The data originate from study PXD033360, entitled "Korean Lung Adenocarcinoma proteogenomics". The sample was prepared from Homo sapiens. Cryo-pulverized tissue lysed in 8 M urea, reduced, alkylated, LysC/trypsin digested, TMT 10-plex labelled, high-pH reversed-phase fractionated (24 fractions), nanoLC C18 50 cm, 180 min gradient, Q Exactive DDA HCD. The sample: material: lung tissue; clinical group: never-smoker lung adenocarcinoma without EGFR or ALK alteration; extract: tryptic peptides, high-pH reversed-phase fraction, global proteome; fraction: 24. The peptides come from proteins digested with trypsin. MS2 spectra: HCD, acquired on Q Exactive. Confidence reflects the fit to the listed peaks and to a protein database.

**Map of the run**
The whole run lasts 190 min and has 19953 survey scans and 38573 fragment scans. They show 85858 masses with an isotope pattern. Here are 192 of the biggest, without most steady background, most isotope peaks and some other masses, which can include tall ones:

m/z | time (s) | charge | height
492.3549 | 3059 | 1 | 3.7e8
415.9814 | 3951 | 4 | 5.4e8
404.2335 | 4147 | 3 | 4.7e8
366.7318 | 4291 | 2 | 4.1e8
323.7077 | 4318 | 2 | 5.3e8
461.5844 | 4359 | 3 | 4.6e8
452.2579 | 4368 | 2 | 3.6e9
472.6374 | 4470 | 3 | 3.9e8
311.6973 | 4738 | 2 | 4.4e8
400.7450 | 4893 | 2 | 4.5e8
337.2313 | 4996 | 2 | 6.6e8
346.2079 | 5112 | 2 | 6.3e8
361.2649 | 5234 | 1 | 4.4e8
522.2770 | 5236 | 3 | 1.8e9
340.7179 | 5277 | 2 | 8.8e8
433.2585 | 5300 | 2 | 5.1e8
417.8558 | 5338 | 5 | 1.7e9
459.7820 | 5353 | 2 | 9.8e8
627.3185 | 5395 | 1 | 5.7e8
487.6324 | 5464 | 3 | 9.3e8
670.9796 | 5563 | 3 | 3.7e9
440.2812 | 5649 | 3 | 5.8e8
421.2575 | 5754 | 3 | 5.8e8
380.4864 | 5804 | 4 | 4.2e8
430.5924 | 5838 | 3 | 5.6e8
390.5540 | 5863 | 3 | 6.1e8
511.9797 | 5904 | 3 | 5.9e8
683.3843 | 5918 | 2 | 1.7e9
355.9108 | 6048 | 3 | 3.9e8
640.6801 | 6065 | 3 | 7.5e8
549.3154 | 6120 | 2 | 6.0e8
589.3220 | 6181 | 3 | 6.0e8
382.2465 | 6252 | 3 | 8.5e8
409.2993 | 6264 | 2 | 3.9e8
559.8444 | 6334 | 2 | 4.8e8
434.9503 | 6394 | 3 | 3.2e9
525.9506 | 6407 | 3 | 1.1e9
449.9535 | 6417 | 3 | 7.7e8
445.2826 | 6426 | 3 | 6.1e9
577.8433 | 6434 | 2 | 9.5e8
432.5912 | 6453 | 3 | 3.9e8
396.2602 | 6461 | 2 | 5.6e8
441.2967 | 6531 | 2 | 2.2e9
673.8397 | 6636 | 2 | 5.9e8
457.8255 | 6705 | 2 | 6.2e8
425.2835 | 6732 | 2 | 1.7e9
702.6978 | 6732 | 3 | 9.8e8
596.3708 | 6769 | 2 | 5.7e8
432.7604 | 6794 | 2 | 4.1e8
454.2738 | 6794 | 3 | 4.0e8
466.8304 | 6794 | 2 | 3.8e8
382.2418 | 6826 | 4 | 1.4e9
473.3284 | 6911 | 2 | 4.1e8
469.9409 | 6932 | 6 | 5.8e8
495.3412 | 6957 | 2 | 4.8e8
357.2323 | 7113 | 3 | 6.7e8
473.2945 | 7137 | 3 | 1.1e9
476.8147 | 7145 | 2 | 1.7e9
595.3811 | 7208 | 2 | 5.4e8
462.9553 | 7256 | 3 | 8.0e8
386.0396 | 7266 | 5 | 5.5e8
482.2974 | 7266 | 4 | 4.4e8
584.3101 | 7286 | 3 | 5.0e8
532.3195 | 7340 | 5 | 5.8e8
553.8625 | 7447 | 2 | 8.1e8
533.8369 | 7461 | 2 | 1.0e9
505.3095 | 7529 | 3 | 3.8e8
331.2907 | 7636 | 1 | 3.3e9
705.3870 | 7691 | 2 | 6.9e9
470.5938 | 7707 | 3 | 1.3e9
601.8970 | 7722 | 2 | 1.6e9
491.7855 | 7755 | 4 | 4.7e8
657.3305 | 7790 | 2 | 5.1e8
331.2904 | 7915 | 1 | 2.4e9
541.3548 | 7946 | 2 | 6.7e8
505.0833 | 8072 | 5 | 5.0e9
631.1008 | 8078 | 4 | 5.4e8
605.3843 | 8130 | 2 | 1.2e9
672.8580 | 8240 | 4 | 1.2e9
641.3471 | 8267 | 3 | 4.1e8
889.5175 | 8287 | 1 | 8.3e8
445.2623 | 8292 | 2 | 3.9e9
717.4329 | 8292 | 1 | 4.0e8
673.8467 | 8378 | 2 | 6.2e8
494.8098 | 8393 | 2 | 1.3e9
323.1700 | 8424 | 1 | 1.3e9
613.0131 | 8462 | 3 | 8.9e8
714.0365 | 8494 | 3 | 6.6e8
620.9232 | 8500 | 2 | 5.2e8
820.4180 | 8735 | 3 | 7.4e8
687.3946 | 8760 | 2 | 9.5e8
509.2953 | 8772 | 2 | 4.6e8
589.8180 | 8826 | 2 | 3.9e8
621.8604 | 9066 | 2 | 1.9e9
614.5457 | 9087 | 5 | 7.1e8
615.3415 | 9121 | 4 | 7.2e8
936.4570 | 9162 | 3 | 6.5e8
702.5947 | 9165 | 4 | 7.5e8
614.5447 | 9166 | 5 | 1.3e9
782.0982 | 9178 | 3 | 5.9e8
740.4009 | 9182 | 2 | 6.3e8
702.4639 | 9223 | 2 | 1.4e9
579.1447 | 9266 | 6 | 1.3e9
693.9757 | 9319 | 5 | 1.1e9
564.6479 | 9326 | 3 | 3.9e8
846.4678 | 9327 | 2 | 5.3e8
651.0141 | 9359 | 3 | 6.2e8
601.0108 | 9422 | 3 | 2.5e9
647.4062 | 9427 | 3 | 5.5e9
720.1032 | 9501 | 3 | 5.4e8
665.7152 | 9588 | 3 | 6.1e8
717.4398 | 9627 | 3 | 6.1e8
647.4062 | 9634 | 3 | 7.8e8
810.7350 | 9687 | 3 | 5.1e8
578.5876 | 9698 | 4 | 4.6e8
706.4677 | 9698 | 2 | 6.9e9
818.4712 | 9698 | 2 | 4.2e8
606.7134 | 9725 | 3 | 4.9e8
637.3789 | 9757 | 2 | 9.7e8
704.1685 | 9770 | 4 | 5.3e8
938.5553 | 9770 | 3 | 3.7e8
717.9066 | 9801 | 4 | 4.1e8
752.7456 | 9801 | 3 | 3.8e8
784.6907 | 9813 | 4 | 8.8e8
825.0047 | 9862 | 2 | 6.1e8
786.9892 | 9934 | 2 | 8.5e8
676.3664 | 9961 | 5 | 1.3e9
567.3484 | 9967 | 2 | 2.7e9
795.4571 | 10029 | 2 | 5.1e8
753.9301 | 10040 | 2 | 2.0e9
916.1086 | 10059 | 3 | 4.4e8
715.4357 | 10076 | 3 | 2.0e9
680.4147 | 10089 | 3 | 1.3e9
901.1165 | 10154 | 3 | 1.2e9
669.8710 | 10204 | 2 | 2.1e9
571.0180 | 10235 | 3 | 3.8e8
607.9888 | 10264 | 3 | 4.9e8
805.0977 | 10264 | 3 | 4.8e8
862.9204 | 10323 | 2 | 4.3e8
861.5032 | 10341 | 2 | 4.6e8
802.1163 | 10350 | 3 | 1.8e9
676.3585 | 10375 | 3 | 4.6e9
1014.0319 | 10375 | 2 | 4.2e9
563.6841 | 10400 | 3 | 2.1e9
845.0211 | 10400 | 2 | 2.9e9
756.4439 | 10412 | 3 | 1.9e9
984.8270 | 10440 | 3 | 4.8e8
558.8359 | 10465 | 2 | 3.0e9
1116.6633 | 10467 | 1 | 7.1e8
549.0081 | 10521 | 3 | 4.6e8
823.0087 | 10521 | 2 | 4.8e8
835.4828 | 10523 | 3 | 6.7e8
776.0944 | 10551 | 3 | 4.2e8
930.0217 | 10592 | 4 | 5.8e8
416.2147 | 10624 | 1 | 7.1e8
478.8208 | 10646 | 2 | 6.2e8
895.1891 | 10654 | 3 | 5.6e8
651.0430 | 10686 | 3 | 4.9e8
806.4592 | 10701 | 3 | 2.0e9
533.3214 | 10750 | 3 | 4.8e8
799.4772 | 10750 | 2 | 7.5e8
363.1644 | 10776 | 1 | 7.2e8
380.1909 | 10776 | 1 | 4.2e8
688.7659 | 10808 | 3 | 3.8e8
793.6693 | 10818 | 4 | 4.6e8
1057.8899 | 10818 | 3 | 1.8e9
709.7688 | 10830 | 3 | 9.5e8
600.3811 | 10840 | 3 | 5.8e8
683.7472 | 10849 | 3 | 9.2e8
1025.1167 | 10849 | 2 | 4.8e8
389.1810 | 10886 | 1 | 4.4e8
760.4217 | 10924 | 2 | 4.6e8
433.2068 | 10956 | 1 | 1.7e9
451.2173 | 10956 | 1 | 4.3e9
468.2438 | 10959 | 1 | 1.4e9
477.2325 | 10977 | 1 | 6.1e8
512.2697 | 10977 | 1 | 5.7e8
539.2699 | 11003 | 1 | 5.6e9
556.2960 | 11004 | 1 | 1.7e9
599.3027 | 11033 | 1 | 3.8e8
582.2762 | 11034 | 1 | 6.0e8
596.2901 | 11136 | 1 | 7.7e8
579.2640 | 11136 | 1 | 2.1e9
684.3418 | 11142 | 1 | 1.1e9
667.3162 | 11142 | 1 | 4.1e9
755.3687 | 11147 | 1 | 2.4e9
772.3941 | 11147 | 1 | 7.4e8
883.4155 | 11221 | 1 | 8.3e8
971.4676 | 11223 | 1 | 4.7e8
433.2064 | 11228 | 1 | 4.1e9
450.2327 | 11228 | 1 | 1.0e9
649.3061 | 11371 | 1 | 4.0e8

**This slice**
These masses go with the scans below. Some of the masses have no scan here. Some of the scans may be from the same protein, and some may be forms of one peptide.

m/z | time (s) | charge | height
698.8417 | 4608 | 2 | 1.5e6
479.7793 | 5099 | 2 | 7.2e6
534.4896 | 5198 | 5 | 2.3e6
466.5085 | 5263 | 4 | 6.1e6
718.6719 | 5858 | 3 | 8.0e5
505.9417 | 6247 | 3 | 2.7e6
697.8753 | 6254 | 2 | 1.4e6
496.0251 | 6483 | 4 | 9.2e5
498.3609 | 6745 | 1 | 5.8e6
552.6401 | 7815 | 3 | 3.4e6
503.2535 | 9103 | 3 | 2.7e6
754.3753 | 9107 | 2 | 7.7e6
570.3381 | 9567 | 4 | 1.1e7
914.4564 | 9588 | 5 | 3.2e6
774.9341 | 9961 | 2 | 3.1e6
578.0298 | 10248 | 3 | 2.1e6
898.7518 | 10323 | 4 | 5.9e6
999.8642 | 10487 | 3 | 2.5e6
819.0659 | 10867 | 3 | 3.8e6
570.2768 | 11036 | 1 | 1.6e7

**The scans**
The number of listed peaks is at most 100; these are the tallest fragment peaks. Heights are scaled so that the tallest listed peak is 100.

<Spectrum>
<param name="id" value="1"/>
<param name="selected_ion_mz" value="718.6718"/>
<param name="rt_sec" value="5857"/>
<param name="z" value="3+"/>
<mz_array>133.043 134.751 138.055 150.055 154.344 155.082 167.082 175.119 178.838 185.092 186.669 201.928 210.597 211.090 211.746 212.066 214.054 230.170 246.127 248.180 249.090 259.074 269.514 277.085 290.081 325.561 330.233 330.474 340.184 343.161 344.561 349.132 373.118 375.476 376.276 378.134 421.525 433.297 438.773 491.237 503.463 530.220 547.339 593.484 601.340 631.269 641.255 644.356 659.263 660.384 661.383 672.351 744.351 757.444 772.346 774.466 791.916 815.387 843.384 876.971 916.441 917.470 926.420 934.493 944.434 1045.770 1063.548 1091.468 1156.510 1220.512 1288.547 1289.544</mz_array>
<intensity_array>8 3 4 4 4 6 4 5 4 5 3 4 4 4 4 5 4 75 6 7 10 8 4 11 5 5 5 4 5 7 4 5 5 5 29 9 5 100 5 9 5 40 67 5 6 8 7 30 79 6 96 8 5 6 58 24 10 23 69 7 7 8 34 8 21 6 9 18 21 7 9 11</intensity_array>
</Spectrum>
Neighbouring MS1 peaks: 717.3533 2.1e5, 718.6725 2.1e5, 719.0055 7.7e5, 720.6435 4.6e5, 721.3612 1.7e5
Interpretation: EREDEIATM[+15.9949]EC[+57.0215]INNGK[+229.1629] - 99%
Source protein: 4-trimethylaminobutyraldehyde dehydrogenase (ALDH9A1, P49189)
Ions assigned: 433.297 (y2), 661.383 (y4), 659.263 (b5), 230.170 (whole tag), 843.384 (b7), 547.339 (y3), 772.346 (b6), 530.220 (b4), 926.420 (b8-H2O), 644.356 (y4-NH3), 376.276 (y1), 774.466 (y5), 815.387 (a7), 944.434 (b8), 1156.510 (b10-CH4SO), 1091.468 (b9), 277.085 (int. M[+15.9949]E), 249.090 (int. TM[+15.9949]), 1063.548 (y7), 378.134 (int. TM[+15.9949]E), 631.269 (a5), 133.043 (Imm-C(cam)), 934.493 (y6), 917.470 (y6-NH3), 259.074 (int. M[+15.9949]E-H2O), 1220.512 (b10), 916.441 (a8), 641.255 (b5-H2O), 757.444 (y5-NH3), 744.351 (a6), 290.081 (int. EC[+57.0215])

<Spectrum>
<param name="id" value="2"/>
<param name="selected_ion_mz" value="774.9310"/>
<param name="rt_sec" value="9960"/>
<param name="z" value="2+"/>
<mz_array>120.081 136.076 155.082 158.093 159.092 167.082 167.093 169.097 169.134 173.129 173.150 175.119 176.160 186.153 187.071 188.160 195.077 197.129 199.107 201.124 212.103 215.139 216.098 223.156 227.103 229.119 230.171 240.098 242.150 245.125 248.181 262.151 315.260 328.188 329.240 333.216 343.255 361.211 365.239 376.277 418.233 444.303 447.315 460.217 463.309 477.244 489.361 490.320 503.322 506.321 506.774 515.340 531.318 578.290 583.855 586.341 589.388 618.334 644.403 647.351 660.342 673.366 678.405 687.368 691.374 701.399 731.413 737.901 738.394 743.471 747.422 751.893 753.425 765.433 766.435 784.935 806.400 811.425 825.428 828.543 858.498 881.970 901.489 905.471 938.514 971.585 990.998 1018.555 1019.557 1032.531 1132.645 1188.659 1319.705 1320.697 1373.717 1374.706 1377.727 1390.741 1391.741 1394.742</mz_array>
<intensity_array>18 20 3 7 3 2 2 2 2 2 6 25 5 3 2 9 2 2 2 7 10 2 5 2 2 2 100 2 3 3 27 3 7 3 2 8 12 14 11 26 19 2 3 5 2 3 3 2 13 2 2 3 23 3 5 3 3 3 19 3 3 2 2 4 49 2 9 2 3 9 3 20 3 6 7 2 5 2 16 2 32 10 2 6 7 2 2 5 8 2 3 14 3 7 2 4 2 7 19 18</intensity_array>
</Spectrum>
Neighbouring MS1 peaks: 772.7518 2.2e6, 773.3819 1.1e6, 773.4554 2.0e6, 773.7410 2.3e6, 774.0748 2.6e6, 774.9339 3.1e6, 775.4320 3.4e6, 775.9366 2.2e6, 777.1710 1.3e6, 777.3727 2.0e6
Interpretation: [+229.1629]-MGLLVDLTNTSR - 99%
Source protein: mRNA-capping enzyme (RNGTT, O60942)
Ions assigned: 230.171 (whole tag), 691.374 (y6), 858.498 (b6), 175.119 (y1), 531.318 (b3), 418.233 (b2), 644.403 (b4), 361.211 (b1), 1188.659 (y11), 503.322 (a3), 743.471 (b5), 333.216 (a1), 158.093 (y1-NH3), 905.471 (y8), 1018.555 (y9), 806.400 (y7), 460.217 (y4-NH3), 477.244 (y4), 578.290 (y5), 262.151 (y2), 245.125 (y2-NH3), 328.188 (int. LVD), 673.366 (y6-H2O), 971.585 (b7)

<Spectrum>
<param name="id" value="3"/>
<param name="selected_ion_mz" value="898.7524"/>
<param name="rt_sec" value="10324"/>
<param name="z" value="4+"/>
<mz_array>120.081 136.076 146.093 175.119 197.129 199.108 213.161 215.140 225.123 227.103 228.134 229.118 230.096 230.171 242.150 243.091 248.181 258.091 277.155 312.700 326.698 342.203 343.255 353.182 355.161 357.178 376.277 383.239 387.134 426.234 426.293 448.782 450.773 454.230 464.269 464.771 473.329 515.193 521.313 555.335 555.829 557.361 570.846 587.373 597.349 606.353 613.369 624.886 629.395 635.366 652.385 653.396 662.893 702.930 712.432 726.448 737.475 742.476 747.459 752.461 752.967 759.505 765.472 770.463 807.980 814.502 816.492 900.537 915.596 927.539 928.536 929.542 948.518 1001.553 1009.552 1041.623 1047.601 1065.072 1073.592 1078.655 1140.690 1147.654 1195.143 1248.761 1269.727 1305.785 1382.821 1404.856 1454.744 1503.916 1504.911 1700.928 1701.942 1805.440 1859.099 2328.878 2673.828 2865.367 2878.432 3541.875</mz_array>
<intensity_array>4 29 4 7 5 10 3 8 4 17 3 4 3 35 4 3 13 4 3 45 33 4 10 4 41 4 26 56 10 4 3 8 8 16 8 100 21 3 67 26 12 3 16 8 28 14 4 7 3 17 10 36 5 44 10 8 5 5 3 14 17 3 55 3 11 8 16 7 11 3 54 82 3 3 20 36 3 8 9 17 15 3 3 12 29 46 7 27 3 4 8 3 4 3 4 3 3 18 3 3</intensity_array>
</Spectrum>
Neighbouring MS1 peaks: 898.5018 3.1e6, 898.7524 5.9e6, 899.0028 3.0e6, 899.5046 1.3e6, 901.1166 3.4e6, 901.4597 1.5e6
Interpretation: [+229.1629]-LM[+15.9949]EPIYLVEIQC[+57.0215]PEQVVGGIYGVLNRK[+229.1629] - 90%
Source protein: Elongation factor 2 (EEF2, P13639)
Ions assigned: 929.542 (y15^2+), 765.472 (b5-CH4SO), 928.536 (b6-CH4SO), 1305.785 (y10), 702.930 (y11^2+), 355.161 (int. PEQ), 1041.623 (b7-CH4SO), 653.396 (y10^2+), 230.171 (whole tag), 136.076 (Imm-Y), 1269.727 (b9-CH4SO), 1404.856 (y11), 555.335 (b3-CH4SO), 376.277 (y1), 1009.552 (y16^2+), 1078.655 (y7), 752.967 (y12^2+ isotope), 816.492 (y13^2+), 454.230 (int. PEQV), 1140.690 (b8-CH4SO), 752.461 (y12^2+), 1248.761 (y9), 915.596 (y6), 807.980 (y13-NH3^2+), 387.134 (int. C[+57.0215]PE), 343.255 (b1), 652.385 (b4-CH4SO), 1073.592 (y17^2+), 1065.072 (y17-NH3^2+), 624.886 (y9^2+), 1382.821 (b10-CH4SO), 742.476 (y4-NH3), 342.203 (int. LVE), 1503.916 (y12), 357.178 (int. EQV), 759.505 (y4), 629.395 (y3-NH3), 515.193 (int. QC[+57.0215]PE), 426.293 (b2-CH4SO), 228.134 (int. GGI)

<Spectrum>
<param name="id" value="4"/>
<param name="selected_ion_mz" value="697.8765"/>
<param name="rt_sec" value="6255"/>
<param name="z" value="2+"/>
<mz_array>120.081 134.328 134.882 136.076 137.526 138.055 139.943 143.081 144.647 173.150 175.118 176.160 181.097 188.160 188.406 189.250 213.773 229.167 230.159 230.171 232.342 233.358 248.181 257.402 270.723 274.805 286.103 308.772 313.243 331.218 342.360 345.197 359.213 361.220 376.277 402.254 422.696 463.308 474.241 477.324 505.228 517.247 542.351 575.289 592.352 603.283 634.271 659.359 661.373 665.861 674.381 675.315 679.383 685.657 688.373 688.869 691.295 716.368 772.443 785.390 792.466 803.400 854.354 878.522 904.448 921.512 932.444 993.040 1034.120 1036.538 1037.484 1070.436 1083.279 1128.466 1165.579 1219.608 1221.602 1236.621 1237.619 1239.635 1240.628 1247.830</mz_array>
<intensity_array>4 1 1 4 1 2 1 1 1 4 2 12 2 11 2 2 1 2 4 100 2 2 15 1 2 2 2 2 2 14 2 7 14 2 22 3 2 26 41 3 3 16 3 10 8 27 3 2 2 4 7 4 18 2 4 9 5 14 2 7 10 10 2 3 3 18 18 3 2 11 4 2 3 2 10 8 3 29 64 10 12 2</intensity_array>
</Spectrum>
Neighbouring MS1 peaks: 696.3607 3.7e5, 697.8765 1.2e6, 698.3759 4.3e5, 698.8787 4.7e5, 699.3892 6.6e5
Interpretation: [+229.1629]-EDELSESK[+229.1629] - 99%
Source protein: Synaptotagmin-like protein 2 (SYTL2, Q9HCH5)
Ions assigned: 230.171 (whole tag), 474.241 (b2), 603.283 (b3), 463.308 (y2), 376.277 (y1), 921.512 (y6), 932.444 (b6), 679.383 (y4), 359.213 (b1), 716.368 (b4), 331.218 (a1), 1036.538 (y7), 575.289 (a3), 792.466 (y5), 803.400 (b5), 688.869 (precursor-H2O^2+), 592.352 (y3), 785.390 (b5-H2O), 688.373 (a4), 904.448 (a6), 661.373 (y4-H2O)

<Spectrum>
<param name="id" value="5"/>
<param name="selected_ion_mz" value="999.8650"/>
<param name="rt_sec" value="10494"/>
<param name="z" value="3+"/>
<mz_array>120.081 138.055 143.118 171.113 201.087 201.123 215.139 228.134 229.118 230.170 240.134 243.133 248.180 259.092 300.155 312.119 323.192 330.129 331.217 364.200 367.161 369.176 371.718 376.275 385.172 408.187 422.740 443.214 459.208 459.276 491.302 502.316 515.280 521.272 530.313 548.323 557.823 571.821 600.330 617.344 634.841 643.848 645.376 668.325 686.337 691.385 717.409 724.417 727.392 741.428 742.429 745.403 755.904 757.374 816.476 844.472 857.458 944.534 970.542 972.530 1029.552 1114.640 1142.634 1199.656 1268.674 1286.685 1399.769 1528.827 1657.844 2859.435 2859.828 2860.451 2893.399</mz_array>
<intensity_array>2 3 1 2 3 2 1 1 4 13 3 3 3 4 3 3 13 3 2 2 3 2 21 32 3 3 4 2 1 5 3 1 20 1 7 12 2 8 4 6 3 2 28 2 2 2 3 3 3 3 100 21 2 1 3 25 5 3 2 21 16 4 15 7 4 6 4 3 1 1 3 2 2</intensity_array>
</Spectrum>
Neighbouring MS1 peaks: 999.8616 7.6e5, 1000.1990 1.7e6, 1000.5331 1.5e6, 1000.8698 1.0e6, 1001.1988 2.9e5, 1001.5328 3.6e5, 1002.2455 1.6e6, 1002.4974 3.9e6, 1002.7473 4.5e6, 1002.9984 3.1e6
Interpretation: [+229.1629]-TQASQVQGLGSLEEAVEALDPPGDK[+229.1629] - 99%
Source protein: Rho GTPase-activating protein 4 (ARHGAP4, P98171)
Ions assigned: 742.429 (y5), 376.275 (y1), 645.376 (y4), 844.472 (b6), 371.718 (y5^2+), 972.530 (b7), 745.403 (b5), 1029.552 (b8), 1142.634 (b9), 230.170 (whole tag), 323.192 (y4^2+), 548.323 (y3), 1199.656 (b10), 530.313 (b3), 617.344 (b4), 1286.685 (b11), 857.458 (y6), 459.276 (b2), 229.118 (int. VE), 1399.769 (b12), 1268.674 (b11-H2O), 259.092 (int. EE), 1114.640 (a9), 717.409 (a5), 243.133 (int. LE), 201.087 (int. EA), 491.302 (y2), 300.155 (int. EAV), 367.161 (int. DPPG), 330.129 (int. EEA), 312.119 (int. EEA-H2O), 727.392 (b5-H2O), 816.476 (a6), 944.534 (a7), 724.417 (y5-H2O), 1528.827 (b13), 201.123 (int. SL), 171.113 (int. GL), 331.217 (b1), 443.214 (int. LEEA), 970.542 (y7), 215.139 (int. LE-CO), 143.118 (int. GL-CO), 459.208 (int. SLEE), 228.134 (int. QV), 1657.844 (b14), 502.316 (a3)

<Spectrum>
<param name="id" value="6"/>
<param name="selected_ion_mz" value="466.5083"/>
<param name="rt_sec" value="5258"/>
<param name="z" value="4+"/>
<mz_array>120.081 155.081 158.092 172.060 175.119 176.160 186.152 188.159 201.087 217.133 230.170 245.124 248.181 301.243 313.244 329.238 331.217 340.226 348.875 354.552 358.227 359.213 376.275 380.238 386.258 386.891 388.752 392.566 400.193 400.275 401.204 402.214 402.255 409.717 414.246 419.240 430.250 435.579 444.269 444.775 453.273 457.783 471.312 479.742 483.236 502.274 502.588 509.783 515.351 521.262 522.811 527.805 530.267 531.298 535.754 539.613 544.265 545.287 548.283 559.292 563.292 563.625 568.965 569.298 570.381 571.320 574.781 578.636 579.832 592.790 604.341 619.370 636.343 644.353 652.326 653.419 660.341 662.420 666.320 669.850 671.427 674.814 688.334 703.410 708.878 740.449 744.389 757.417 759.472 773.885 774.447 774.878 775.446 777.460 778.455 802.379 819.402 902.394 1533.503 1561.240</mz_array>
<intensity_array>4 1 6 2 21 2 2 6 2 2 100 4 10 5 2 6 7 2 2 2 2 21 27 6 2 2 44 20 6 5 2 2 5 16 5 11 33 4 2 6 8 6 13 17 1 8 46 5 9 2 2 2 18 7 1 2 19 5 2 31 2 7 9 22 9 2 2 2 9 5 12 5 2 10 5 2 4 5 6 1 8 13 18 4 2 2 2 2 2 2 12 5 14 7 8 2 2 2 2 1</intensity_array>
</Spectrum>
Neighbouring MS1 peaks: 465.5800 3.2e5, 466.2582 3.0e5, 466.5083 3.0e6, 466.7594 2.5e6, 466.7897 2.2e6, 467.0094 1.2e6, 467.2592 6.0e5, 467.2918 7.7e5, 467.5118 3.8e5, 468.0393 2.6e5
Interpretation: [+229.1629]-EAEENREPFRK[+229.1629] - 99%
Source protein: Phospholipid-transporting ATPase IC (ATP8B1, O43520)
Ions assigned: 230.170 (whole tag), 388.752 (y4^2+), 430.250 (b2), 559.292 (b3), 376.275 (y1), 359.213 (b1), 392.566 (y7^3+), 544.265 (b7^2+), 688.334 (b4), 479.742 (b6^2+), 644.353 (y8-NH3^2+), 515.351 (y2-NH3), 579.832 (y7-NH3^2+), 502.274 (y10^3+), 453.273 (y5^2+), 331.217 (a1), 531.298 (a3), 380.238 (y4-NH3^2+), 666.320 (b9^2+), 400.193 (int. ENR), 402.255 (a2), 592.790 (b8^2+), 662.420 (y3-NH3), 660.341 (a4), 120.081 (Imm-F), 435.579 (y8^3+), 522.811 (y6-NH3^2+), 201.087 (int. AE), 444.269 (y5-H2O^2+), 708.878 (y9-NH3^2+), 802.379 (b5), 759.472 (y4-NH3), 354.552 (y6^3+), 340.226 (y3^2+), 535.754 (b7-NH3^2+)
Further peaks fit a co-eluting peptide: [+229.1629]-VAAVTSR/2 at m/z 466.79, with 175.119 (y1), 400.275 (b2), 471.312 (b3), 570.381 (b4), 604.341 (y6), 671.427 (b5)

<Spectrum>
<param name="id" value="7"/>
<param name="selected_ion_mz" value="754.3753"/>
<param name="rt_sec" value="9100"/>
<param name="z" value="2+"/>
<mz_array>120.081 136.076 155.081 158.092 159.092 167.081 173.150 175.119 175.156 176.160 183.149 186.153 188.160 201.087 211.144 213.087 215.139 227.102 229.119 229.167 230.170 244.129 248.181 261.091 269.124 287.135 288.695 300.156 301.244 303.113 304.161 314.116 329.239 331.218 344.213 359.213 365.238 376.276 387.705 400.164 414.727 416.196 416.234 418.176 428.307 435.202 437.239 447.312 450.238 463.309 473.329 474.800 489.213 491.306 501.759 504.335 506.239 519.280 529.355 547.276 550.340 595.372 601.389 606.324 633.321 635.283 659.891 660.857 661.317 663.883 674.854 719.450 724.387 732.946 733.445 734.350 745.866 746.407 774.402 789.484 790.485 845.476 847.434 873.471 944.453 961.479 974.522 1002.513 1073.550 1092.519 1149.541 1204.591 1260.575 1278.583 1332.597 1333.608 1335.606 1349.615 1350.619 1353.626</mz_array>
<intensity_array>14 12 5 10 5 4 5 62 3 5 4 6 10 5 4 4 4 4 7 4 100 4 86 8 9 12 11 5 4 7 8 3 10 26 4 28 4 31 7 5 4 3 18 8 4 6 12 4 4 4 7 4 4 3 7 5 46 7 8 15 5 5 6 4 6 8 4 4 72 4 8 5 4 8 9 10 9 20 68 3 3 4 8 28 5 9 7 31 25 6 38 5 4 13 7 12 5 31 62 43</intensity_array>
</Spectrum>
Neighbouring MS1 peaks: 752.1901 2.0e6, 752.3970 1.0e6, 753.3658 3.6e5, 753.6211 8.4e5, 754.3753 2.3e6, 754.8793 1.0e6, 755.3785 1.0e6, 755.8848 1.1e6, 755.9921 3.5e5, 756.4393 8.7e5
Interpretation: [+229.1629]-EGMNIVEAMER - 99%
Source protein: Peptidyl-prolyl cis-trans isomerase A (PPIA, P62937)
Ions assigned: 230.170 (whole tag), 661.317 (b4), 774.402 (b5), 175.119 (y1), 506.239 (y4), 1149.541 (y10), 1002.513 (b7), 873.471 (b6), 359.213 (b1), 331.218 (a1), 1073.550 (b8), 746.407 (a5), 416.234 (b2), 547.276 (b3), 287.135 (y2-NH3), 158.092 (y1-NH3), 734.350 (y6), 745.866 (precursor-NH3^2+), 961.479 (y8), 304.161 (y2), 261.091 (int. ME), 635.283 (y5), 847.434 (y7), 418.176 (y3-NH3), 519.280 (a3), 229.119 (int. VE), 303.113 (int. GMN), 974.522 (a7), 633.321 (a4), 435.202 (y3), 1092.519 (y9), 1204.591 (b9), 201.087 (int. EA), 944.453 (y8-NH3), 300.156 (int. VEA), 489.213 (y4-NH3), 845.476 (a6), 416.196 (int. GMNI)

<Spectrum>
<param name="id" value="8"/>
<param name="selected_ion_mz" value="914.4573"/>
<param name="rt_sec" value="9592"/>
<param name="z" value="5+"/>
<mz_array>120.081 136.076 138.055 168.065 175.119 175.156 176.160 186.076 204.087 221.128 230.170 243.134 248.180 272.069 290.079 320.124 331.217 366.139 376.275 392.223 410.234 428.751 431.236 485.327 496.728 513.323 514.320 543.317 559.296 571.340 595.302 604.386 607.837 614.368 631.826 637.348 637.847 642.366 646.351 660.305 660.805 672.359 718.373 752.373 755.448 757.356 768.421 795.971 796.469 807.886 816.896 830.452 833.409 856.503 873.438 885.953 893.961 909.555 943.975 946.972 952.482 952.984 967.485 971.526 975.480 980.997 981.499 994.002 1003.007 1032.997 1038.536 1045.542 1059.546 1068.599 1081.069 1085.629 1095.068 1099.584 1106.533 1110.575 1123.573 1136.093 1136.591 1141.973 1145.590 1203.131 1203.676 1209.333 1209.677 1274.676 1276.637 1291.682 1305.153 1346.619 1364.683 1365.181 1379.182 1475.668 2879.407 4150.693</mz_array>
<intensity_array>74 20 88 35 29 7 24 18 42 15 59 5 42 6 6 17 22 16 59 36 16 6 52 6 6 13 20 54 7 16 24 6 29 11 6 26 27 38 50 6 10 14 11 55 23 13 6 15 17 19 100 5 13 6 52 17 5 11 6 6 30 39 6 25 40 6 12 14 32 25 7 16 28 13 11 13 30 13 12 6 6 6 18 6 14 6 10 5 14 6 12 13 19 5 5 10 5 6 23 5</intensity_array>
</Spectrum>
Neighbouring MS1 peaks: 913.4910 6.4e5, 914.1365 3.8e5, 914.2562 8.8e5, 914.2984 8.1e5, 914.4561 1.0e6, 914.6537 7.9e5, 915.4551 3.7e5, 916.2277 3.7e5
Interpretation: [+229.1629]-M[+15.9949]SLEITDQYLQREDTLATFDGFIEC[+57.0215]EEPNNRLDK[+229.1629] selected as M+3 - 85%
Source protein: Phospholipid-transporting ATPase IC (ATP8B1, O43520)
Ions assigned: 816.896 (y11^2+), 120.081 (Imm-F), 230.170 (whole tag), 376.275 (y1), 752.373 (y10^2+), 543.317 (y7^2+), 873.438 (y12^2+), 975.480 (y14^2+), 642.366 (b4-CH4SO), 607.837 (y8^2+), 971.526 (b7-CH4SO), 1032.997 (y15^2+), 755.448 (b5-CH4SO), 136.076 (Imm-Y), 807.886 (y11-H2O^2+), 320.124 (int. FDG), 672.359 (y9^2+), 1068.599 (y7-NH3), 1099.584 (b8-CH4SO), 513.323 (b3-CH4SO), 1085.629 (y7), 1106.533 (y16^2+), 604.386 (y3), 946.972 (y13^2+), 856.503 (b6-CH4SO)

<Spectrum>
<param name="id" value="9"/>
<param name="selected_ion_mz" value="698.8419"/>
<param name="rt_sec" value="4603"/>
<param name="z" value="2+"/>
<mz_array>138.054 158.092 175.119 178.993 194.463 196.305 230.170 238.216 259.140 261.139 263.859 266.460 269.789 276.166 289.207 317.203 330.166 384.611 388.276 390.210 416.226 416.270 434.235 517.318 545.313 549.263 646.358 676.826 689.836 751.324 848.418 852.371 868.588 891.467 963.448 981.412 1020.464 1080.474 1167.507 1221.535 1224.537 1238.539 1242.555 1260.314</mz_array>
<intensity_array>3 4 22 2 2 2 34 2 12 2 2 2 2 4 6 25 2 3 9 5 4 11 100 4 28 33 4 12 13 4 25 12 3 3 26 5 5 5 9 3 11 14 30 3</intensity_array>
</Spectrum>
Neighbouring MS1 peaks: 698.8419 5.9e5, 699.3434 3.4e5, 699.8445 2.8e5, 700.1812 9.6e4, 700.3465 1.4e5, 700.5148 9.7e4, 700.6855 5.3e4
Interpretation: [+229.1629]-SVETSDDGTTR - 99%
Source protein: Catenin delta-1 (CTNND1, O60716)
Ions assigned: 434.235 (y4), 230.170 (whole tag), 549.263 (y5), 545.313 (b3), 963.448 (b7), 317.203 (b1), 848.418 (b6), 175.119 (y1), 689.836 (precursor-H2O^2+), 259.140 (y2-NH3), 852.371 (y8), 416.270 (b2), 388.276 (a2), 289.207 (a1), 1080.474 (y10), 981.412 (y9), 1020.464 (b8), 158.092 (y1-NH3), 517.318 (a3), 751.324 (y7), 276.166 (y2), 416.226 (y4-H2O), 646.358 (b4), 330.166 (int. VET)

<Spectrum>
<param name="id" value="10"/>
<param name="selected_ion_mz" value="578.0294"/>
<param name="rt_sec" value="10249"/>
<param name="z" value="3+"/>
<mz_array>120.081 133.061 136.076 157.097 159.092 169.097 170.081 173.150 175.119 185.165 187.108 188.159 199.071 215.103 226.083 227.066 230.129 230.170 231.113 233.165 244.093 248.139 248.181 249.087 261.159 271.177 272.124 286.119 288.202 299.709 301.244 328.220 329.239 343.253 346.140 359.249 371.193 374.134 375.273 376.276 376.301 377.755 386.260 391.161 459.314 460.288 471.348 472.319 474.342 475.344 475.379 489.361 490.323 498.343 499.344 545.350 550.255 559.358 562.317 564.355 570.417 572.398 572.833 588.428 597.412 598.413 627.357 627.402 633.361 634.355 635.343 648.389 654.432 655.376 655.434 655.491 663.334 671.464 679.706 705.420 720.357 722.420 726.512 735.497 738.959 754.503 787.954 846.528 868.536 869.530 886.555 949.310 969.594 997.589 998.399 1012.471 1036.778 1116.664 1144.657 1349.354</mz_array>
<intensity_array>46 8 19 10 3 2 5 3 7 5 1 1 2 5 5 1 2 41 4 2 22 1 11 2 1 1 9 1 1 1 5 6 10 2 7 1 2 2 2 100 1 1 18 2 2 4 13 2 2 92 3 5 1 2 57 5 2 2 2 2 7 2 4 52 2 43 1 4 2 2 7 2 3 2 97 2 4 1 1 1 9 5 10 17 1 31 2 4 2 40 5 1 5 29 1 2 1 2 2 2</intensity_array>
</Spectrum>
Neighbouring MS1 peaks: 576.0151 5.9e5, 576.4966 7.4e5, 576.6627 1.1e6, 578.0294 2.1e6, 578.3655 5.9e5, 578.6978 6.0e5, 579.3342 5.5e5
Interpretation: [+229.1629]-VGLVGVDQFLVK[+229.1629] - 99%
Source protein: Elongation factor 2 (EEF2, P13639)
Ions assigned: 376.276 (y1), 655.434 (b5), 475.344 (y2), 499.344 (b3), 588.428 (y3), 120.081 (Imm-F), 598.413 (b4), 230.170 (whole tag), 869.530 (b7), 754.503 (b6), 997.589 (b8), 244.093 (int. DQ), 386.260 (b2), 735.497 (y4), 471.348 (a3), 329.239 (b1), 726.512 (a6), 157.097 (int. VG), 272.124 (int. GVD), 570.417 (y3-H2O), 969.594 (a8), 301.244 (a1), 215.103 (int. VD), 846.528 (y5-NH3), 233.165 (int. FL-CO), 1144.657 (b9), 1116.664 (y8-H2O), 391.161 (int. DQF), 371.193 (int. VGVD), 261.159 (int. FL), 359.249 (y1-NH3), 187.108 (int. VD-CO)

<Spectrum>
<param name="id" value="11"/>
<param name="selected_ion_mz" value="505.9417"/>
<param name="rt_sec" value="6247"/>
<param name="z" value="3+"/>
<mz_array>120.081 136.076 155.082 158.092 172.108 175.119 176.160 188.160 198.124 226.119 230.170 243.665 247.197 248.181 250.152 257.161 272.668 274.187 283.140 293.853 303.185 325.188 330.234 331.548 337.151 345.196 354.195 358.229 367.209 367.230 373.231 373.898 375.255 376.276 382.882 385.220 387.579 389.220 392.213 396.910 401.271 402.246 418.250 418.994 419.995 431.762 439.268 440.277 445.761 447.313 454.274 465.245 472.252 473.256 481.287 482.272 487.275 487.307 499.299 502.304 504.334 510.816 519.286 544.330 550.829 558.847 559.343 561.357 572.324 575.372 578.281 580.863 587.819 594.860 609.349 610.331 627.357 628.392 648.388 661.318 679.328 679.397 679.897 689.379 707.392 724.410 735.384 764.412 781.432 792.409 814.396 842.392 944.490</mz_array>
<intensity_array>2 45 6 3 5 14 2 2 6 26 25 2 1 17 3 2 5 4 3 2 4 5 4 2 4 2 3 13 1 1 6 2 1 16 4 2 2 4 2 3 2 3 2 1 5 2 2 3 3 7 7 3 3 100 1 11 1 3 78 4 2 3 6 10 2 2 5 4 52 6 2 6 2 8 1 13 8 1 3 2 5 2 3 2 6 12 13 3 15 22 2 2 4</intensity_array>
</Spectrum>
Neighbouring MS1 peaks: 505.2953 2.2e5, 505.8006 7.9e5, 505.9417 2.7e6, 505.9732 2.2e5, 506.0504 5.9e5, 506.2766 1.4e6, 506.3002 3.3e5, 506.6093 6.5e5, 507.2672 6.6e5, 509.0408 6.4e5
Interpretation: [+229.1629]-QDVYGPQPQVR - 99%
Source protein: Catenin delta-1 (CTNND1, O60716)
Ions assigned: 473.256 (b2), 499.299 (y4), 572.324 (b3), 136.076 (Imm-Y), 226.119 (int. PQ), 230.170 (whole tag), 792.409 (b5), 781.432 (y7), 175.119 (y1), 735.384 (b4), 358.229 (b1), 610.331 (y5-NH3), 724.410 (y6), 482.272 (y4-NH3), 544.330 (a3), 627.357 (y5), 707.392 (a4), 155.082 (int. GP), 198.124 (int. PQ-CO), 325.188 (int. PQV), 330.234 (a1), 944.490 (y8), 274.187 (y2), 402.246 (y3), 764.412 (y7-NH3), 283.140 (int. GPQ), 354.195 (y6-NH3^2+), 158.092 (y1-NH3), 250.152 (y4^2+), 257.161 (y2-NH3), 385.220 (y3-NH3), 481.287 (y4-H2O)

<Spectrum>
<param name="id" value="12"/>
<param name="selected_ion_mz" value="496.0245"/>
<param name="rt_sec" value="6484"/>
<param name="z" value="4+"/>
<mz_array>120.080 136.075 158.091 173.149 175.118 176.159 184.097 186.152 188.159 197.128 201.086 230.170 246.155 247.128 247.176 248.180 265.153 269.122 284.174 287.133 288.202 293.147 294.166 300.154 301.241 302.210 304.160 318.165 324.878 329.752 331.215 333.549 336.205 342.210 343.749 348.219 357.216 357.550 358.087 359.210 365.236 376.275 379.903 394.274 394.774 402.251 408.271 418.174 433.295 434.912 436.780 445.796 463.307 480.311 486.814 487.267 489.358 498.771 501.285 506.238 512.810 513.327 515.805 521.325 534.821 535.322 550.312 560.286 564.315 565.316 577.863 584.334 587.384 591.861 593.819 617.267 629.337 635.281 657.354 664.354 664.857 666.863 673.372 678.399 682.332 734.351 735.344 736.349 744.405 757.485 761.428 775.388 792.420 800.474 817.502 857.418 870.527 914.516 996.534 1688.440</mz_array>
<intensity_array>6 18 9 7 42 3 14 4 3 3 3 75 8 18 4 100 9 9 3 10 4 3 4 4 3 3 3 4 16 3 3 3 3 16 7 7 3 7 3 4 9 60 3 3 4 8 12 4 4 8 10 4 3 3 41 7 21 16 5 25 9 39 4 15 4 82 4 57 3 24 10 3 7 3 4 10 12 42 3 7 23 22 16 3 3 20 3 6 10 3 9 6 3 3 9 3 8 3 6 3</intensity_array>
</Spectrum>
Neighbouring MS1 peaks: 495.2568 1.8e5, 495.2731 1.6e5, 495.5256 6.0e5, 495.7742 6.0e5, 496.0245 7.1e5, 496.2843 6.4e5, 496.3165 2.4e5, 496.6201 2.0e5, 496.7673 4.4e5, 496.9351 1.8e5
Interpretation: [+229.1629]-VK[+229.1629]EGM[+15.9949]NIVEAMER selected as M+1 - 98%
Source protein: Peptidyl-prolyl cis-trans isomerase A (PPIA, P62937)
Ions assigned: 230.170 (whole tag), 175.118 (y1), 635.281 (y5), 506.238 (y4), 734.351 (y6), 408.271 (b3^2+), 436.780 (b4^2+), 617.267 (y5-H2O), 287.133 (y2-NH3), 158.091 (y1-NH3), 343.749 (b2^2+), 418.174 (y3-NH3), 301.241 (a1), 304.160 (y2)

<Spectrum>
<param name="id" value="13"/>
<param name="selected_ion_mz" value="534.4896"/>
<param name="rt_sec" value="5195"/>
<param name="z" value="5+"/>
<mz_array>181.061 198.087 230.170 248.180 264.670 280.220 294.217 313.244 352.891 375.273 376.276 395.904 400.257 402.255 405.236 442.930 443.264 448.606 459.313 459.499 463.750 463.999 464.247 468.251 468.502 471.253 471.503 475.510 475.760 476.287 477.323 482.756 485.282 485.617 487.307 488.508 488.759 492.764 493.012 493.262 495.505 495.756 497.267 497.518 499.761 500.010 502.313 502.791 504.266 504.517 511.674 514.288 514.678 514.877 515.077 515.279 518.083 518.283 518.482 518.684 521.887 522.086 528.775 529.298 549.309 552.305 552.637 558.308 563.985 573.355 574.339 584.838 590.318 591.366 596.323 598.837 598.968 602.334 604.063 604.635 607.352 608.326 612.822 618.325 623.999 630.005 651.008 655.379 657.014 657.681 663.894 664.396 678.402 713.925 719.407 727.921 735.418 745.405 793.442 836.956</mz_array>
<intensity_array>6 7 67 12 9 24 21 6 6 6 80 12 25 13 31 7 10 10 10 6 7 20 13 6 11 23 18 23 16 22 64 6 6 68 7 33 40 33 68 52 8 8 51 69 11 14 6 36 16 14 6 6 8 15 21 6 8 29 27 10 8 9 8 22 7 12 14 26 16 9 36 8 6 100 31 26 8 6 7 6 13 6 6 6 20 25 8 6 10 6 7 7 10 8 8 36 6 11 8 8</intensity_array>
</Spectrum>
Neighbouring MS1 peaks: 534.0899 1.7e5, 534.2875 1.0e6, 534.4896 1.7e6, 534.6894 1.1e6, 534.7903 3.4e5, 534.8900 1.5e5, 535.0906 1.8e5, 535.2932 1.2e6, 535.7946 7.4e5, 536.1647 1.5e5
Interpretation: [+229.1629]-K[+229.1629]PDREEIQMSNM[+15.9949]GSNTK[+229.1629] - 90%
Source protein: Catenin delta-1 (CTNND1, O60716)
Ions assigned: 591.366 (y3), 376.276 (y1), 485.617 (b8^3+), 230.170 (whole tag), 477.323 (y2), 727.921 (b8^2+), 574.339 (y3-NH3), 405.236 (b6^3+), 596.323 (b11^3+), 598.837 (b6-NH3^2+), 558.308 (b10^3+), 400.257 (b3^2+), 529.298 (b9^3+), 294.217 (b1^2+), 607.352 (b6^2+), 459.313 (y2-H2O), 443.264 (b7^3+ isotope), 678.402 (y4), 573.355 (y3-H2O), 793.442 (b9^2+), 719.407 (b8-NH3^2+), 836.956 (b10^2+), 442.930 (b7^3+), 664.396 (b7^2+ isotope), 663.894 (b7^2+), 655.379 (b7-NH3^2+), 735.418 (y5)

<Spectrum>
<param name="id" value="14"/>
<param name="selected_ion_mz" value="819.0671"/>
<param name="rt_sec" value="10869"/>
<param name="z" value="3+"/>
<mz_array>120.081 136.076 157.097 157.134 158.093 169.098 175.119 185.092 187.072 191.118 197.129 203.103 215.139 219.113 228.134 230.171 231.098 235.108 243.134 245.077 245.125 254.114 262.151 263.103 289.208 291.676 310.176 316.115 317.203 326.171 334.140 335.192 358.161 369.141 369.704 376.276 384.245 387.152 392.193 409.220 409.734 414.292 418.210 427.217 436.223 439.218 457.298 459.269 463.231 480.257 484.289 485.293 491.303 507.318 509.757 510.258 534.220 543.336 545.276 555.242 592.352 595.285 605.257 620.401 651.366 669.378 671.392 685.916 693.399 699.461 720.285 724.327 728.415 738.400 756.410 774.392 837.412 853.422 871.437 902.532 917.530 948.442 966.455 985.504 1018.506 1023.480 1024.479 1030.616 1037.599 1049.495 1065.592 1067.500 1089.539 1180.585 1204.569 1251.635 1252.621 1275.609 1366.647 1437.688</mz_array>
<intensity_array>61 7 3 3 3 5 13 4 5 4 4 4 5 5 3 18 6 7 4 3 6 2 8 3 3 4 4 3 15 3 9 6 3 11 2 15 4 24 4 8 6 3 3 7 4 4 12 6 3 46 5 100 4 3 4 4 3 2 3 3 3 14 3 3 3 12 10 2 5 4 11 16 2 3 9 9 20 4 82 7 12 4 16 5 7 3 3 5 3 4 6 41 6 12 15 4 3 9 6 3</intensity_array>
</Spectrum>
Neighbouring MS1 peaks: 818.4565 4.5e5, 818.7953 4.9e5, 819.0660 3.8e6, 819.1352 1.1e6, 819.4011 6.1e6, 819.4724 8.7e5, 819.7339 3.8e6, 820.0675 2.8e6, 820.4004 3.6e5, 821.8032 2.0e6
Interpretation: [+229.1629]-SPAPSSDFADAITELEDAFSR - 99%
Source protein: IQ motif and SEC7 domain-containing protein 1 (IQSEC1, Q6DN90)
Ions assigned: 485.293 (b3), 871.437 (b7), 120.081 (Imm-F), 480.257 (y4), 1067.500 (y9), 387.152 (int. PSSD), 837.412 (y7), 230.171 (whole tag), 724.327 (y6), 966.455 (y8), 1204.569 (b10), 317.203 (b1), 595.285 (y5), 175.119 (y1), 457.298 (a3), 1180.585 (y10), 669.378 (b5), 334.140 (int. DFA), 1275.609 (b11), 756.410 (b6), 262.151 (y2), 409.220 (y3), 235.108 (int. FS), 1018.506 (b8), 245.125 (y2-NH3), 1089.539 (b9), 1366.647 (y12), 231.098 (int. TE), 187.072 (int. AD), 215.139 (int. IT), 219.113 (int. FA), 169.098 (int. PA), 197.129 (int. IT-H2O), 853.422 (b7-H2O), 948.442 (y8-H2O), 203.103 (int. TE-CO), 1049.495 (y9-H2O), 1251.635 (y11), 185.092 (int. PS), 243.134 (int. EL), 191.118 (int. FA-CO), 392.193 (y3-NH3), 263.103 (int. DF), 358.161 (int. LED), 651.366 (b5-H2O), 605.257 (int. PSSDFA), 158.093 (y1-NH3), 555.242 (int. PAPSSD), 738.400 (b6-H2O), 1437.688 (y13), 316.115 (int. EDA), 534.220 (int. PSSDF), 245.077 (int. ED), 157.097 (int. PS-CO), 463.231 (y4-NH3), 289.208 (a1), 728.415 (a6)

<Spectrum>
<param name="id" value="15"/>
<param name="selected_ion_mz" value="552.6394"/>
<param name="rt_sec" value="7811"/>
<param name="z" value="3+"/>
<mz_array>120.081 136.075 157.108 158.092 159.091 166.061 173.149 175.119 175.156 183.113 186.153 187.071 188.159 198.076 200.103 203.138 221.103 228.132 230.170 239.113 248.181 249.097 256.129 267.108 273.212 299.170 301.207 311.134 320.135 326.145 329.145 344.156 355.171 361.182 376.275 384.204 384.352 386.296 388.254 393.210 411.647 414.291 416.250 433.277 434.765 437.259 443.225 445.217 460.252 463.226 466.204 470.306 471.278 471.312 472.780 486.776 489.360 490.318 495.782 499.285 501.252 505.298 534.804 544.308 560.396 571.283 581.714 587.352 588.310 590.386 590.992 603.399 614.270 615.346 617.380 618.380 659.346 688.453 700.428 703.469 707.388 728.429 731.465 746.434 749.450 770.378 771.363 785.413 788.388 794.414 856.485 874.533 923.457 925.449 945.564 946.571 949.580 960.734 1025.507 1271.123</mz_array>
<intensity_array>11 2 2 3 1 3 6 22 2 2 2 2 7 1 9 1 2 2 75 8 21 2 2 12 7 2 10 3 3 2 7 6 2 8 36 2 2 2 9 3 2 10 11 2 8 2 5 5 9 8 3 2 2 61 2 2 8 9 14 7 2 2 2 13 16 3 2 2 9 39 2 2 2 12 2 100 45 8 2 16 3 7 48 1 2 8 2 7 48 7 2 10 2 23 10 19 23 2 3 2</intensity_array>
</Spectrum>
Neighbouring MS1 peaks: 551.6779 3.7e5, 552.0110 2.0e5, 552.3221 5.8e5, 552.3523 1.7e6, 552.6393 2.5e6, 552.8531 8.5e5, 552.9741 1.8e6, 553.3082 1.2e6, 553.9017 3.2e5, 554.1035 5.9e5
Interpretation: [+229.1629]-ALGFIHEAQVGER - 99%
Source protein: Amphoterin-induced protein 2 (AMIGO2, Q86SJ2)
Ions assigned: 618.380 (b4), 230.170 (whole tag), 471.312 (b3), 788.388 (y7), 731.465 (b5), 659.346 (y6), 590.386 (a4), 925.449 (y8), 175.119 (y1), 703.469 (a5), 267.108 (int. HE), 120.081 (Imm-F), 301.207 (b1), 414.291 (b2), 460.252 (y4), 588.310 (y5), 200.103 (int. AQ), 434.765 (b6^2+), 463.226 (y8^2+), 361.182 (y3), 770.378 (y7-H2O), 239.113 (int. HE-CO), 499.285 (b7^2+), 329.145 (int. EAQ), 273.212 (a1), 344.156 (y3-NH3), 443.225 (y4-NH3), 158.092 (y1-NH3), 571.283 (y5-NH3), 311.134 (int. EAQ-H2O), 466.204 (int. HEAQ), 249.097 (int. HE-H2O), 386.296 (a2), 187.071 (int. GE), 157.108 (y1-H2O), 299.170 (int. AQV), 534.804 (b8^2+), 228.132 (int. QV), 771.363 (y7-NH3)

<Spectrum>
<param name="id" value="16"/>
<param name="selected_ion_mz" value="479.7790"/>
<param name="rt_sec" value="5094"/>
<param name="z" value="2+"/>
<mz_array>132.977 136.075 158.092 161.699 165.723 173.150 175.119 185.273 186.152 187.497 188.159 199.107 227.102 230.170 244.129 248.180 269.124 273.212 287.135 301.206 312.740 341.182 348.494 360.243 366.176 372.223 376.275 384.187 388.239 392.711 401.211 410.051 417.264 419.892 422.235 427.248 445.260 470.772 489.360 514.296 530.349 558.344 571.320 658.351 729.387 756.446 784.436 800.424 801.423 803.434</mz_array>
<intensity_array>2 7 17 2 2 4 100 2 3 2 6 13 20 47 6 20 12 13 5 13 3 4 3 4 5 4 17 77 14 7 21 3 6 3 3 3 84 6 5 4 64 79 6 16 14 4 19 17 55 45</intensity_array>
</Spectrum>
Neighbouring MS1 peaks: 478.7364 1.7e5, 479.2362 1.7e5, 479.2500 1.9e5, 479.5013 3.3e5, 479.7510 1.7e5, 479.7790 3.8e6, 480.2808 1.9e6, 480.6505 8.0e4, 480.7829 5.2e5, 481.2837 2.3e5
Interpretation: [+229.1629]-SAGLPER - 20%; or [+229.1629]-ASGLPER - 20%
Source protein: SPOC domain-containing protein 1 (SPOCD1, Q6ZMY3), if the peptide is right
Ions assigned for the leading candidate: 175.119 (y1), 445.260 (b3), 558.344 (b4), 384.187 (y3-NH3), 530.349 (a4), 230.170 (whole tag), 401.211 (y3), 227.102 (int. PE), 784.436 (b6), 158.092 (y1-NH3), 388.239 (b2), 199.107 (int. PE-CO), 417.264 (a3), 470.772 (precursor-H2O^2+), 571.320 (y5), 287.135 (y2-NH3), 514.296 (y4), 756.446 (a6), 360.243 (a2), 427.248 (b3-H2O)

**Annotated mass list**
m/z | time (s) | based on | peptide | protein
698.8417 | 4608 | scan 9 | [+229.1629]-SVETSDDGTTR | CTNND1
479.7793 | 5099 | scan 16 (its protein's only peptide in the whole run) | [+229.1629]-SAGLPER (only a guess) | SPOCD1, if the peptide is right (rests on one peptide)
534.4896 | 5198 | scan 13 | [+229.1629]-K[+229.1629]PDREEIQMSNM[+15.9949]GSNTK[+229.1629] | CTNND1
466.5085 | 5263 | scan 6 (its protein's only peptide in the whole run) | [+229.1629]-EAEENREPFRK[+229.1629] | ATP8B1 (rests on one peptide)
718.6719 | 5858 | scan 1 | EREDEIATM[+15.9949]EC[+57.0215]INNGK[+229.1629] | ALDH9A1
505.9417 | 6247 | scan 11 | [+229.1629]-QDVYGPQPQVR | CTNND1
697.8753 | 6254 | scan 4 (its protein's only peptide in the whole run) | [+229.1629]-EDELSESK[+229.1629] | SYTL2 (rests on one peptide)
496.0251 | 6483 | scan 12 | [+229.1629]-VK[+229.1629]EGM[+15.9949]NIVEAMER selected as M+1 | PPIA
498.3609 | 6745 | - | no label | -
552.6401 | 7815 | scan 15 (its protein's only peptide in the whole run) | [+229.1629]-ALGFIHEAQVGER | AMIGO2 (rests on one peptide)
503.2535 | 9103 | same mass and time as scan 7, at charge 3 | [+229.1629]-EGMNIVEAMER | PPIA
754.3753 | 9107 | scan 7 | [+229.1629]-EGMNIVEAMER | PPIA
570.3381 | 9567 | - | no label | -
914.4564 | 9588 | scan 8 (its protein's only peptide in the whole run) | [+229.1629]-M[+15.9949]SLEITDQYLQREDTLATFDGFIEC[+57.0215]EEPNNRLDK[+229.1629] selected as M+3 | ATP8B1 (rests on one peptide)
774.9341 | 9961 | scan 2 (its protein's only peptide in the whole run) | [+229.1629]-MGLLVDLTNTSR | RNGTT (rests on one peptide)
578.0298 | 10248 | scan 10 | [+229.1629]-VGLVGVDQFLVK[+229.1629] | EEF2
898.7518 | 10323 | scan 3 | [+229.1629]-LM[+15.9949]EPIYLVEIQC[+57.0215]PEQVVGGIYGVLNRK[+229.1629] | EEF2
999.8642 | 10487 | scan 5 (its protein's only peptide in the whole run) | [+229.1629]-TQASQVQGLGSLEEAVEALDPPGDK[+229.1629] | ARHGAP4 (rests on one peptide)
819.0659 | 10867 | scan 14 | [+229.1629]-SPAPSSDFADAITELEDAFSR | IQSEC1
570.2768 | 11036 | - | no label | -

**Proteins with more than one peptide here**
- Scans 3 and 10: 2 peptides of Elongation factor 2 (EEF2, P13639). These scans cover residues 470-481 and 740-766 of its 858 residues.
- Scans 6 and 8: 2 peptides of Phospholipid-transporting ATPase IC (ATP8B1, O43520). These scans cover residues 50-60 and 241-274 of its 1251 residues.
- Scans 7 and 12: 2 peptides of Peptidyl-prolyl cis-trans isomerase A (PPIA, P62937). These scans cover residues 132-144 of its 165 residues.
- Scans 9, 11 and 13: 3 peptides of Catenin delta-1 (CTNND1, O60716). These scans cover residues 125-135, 254-264 and 882-898 of its 968 residues.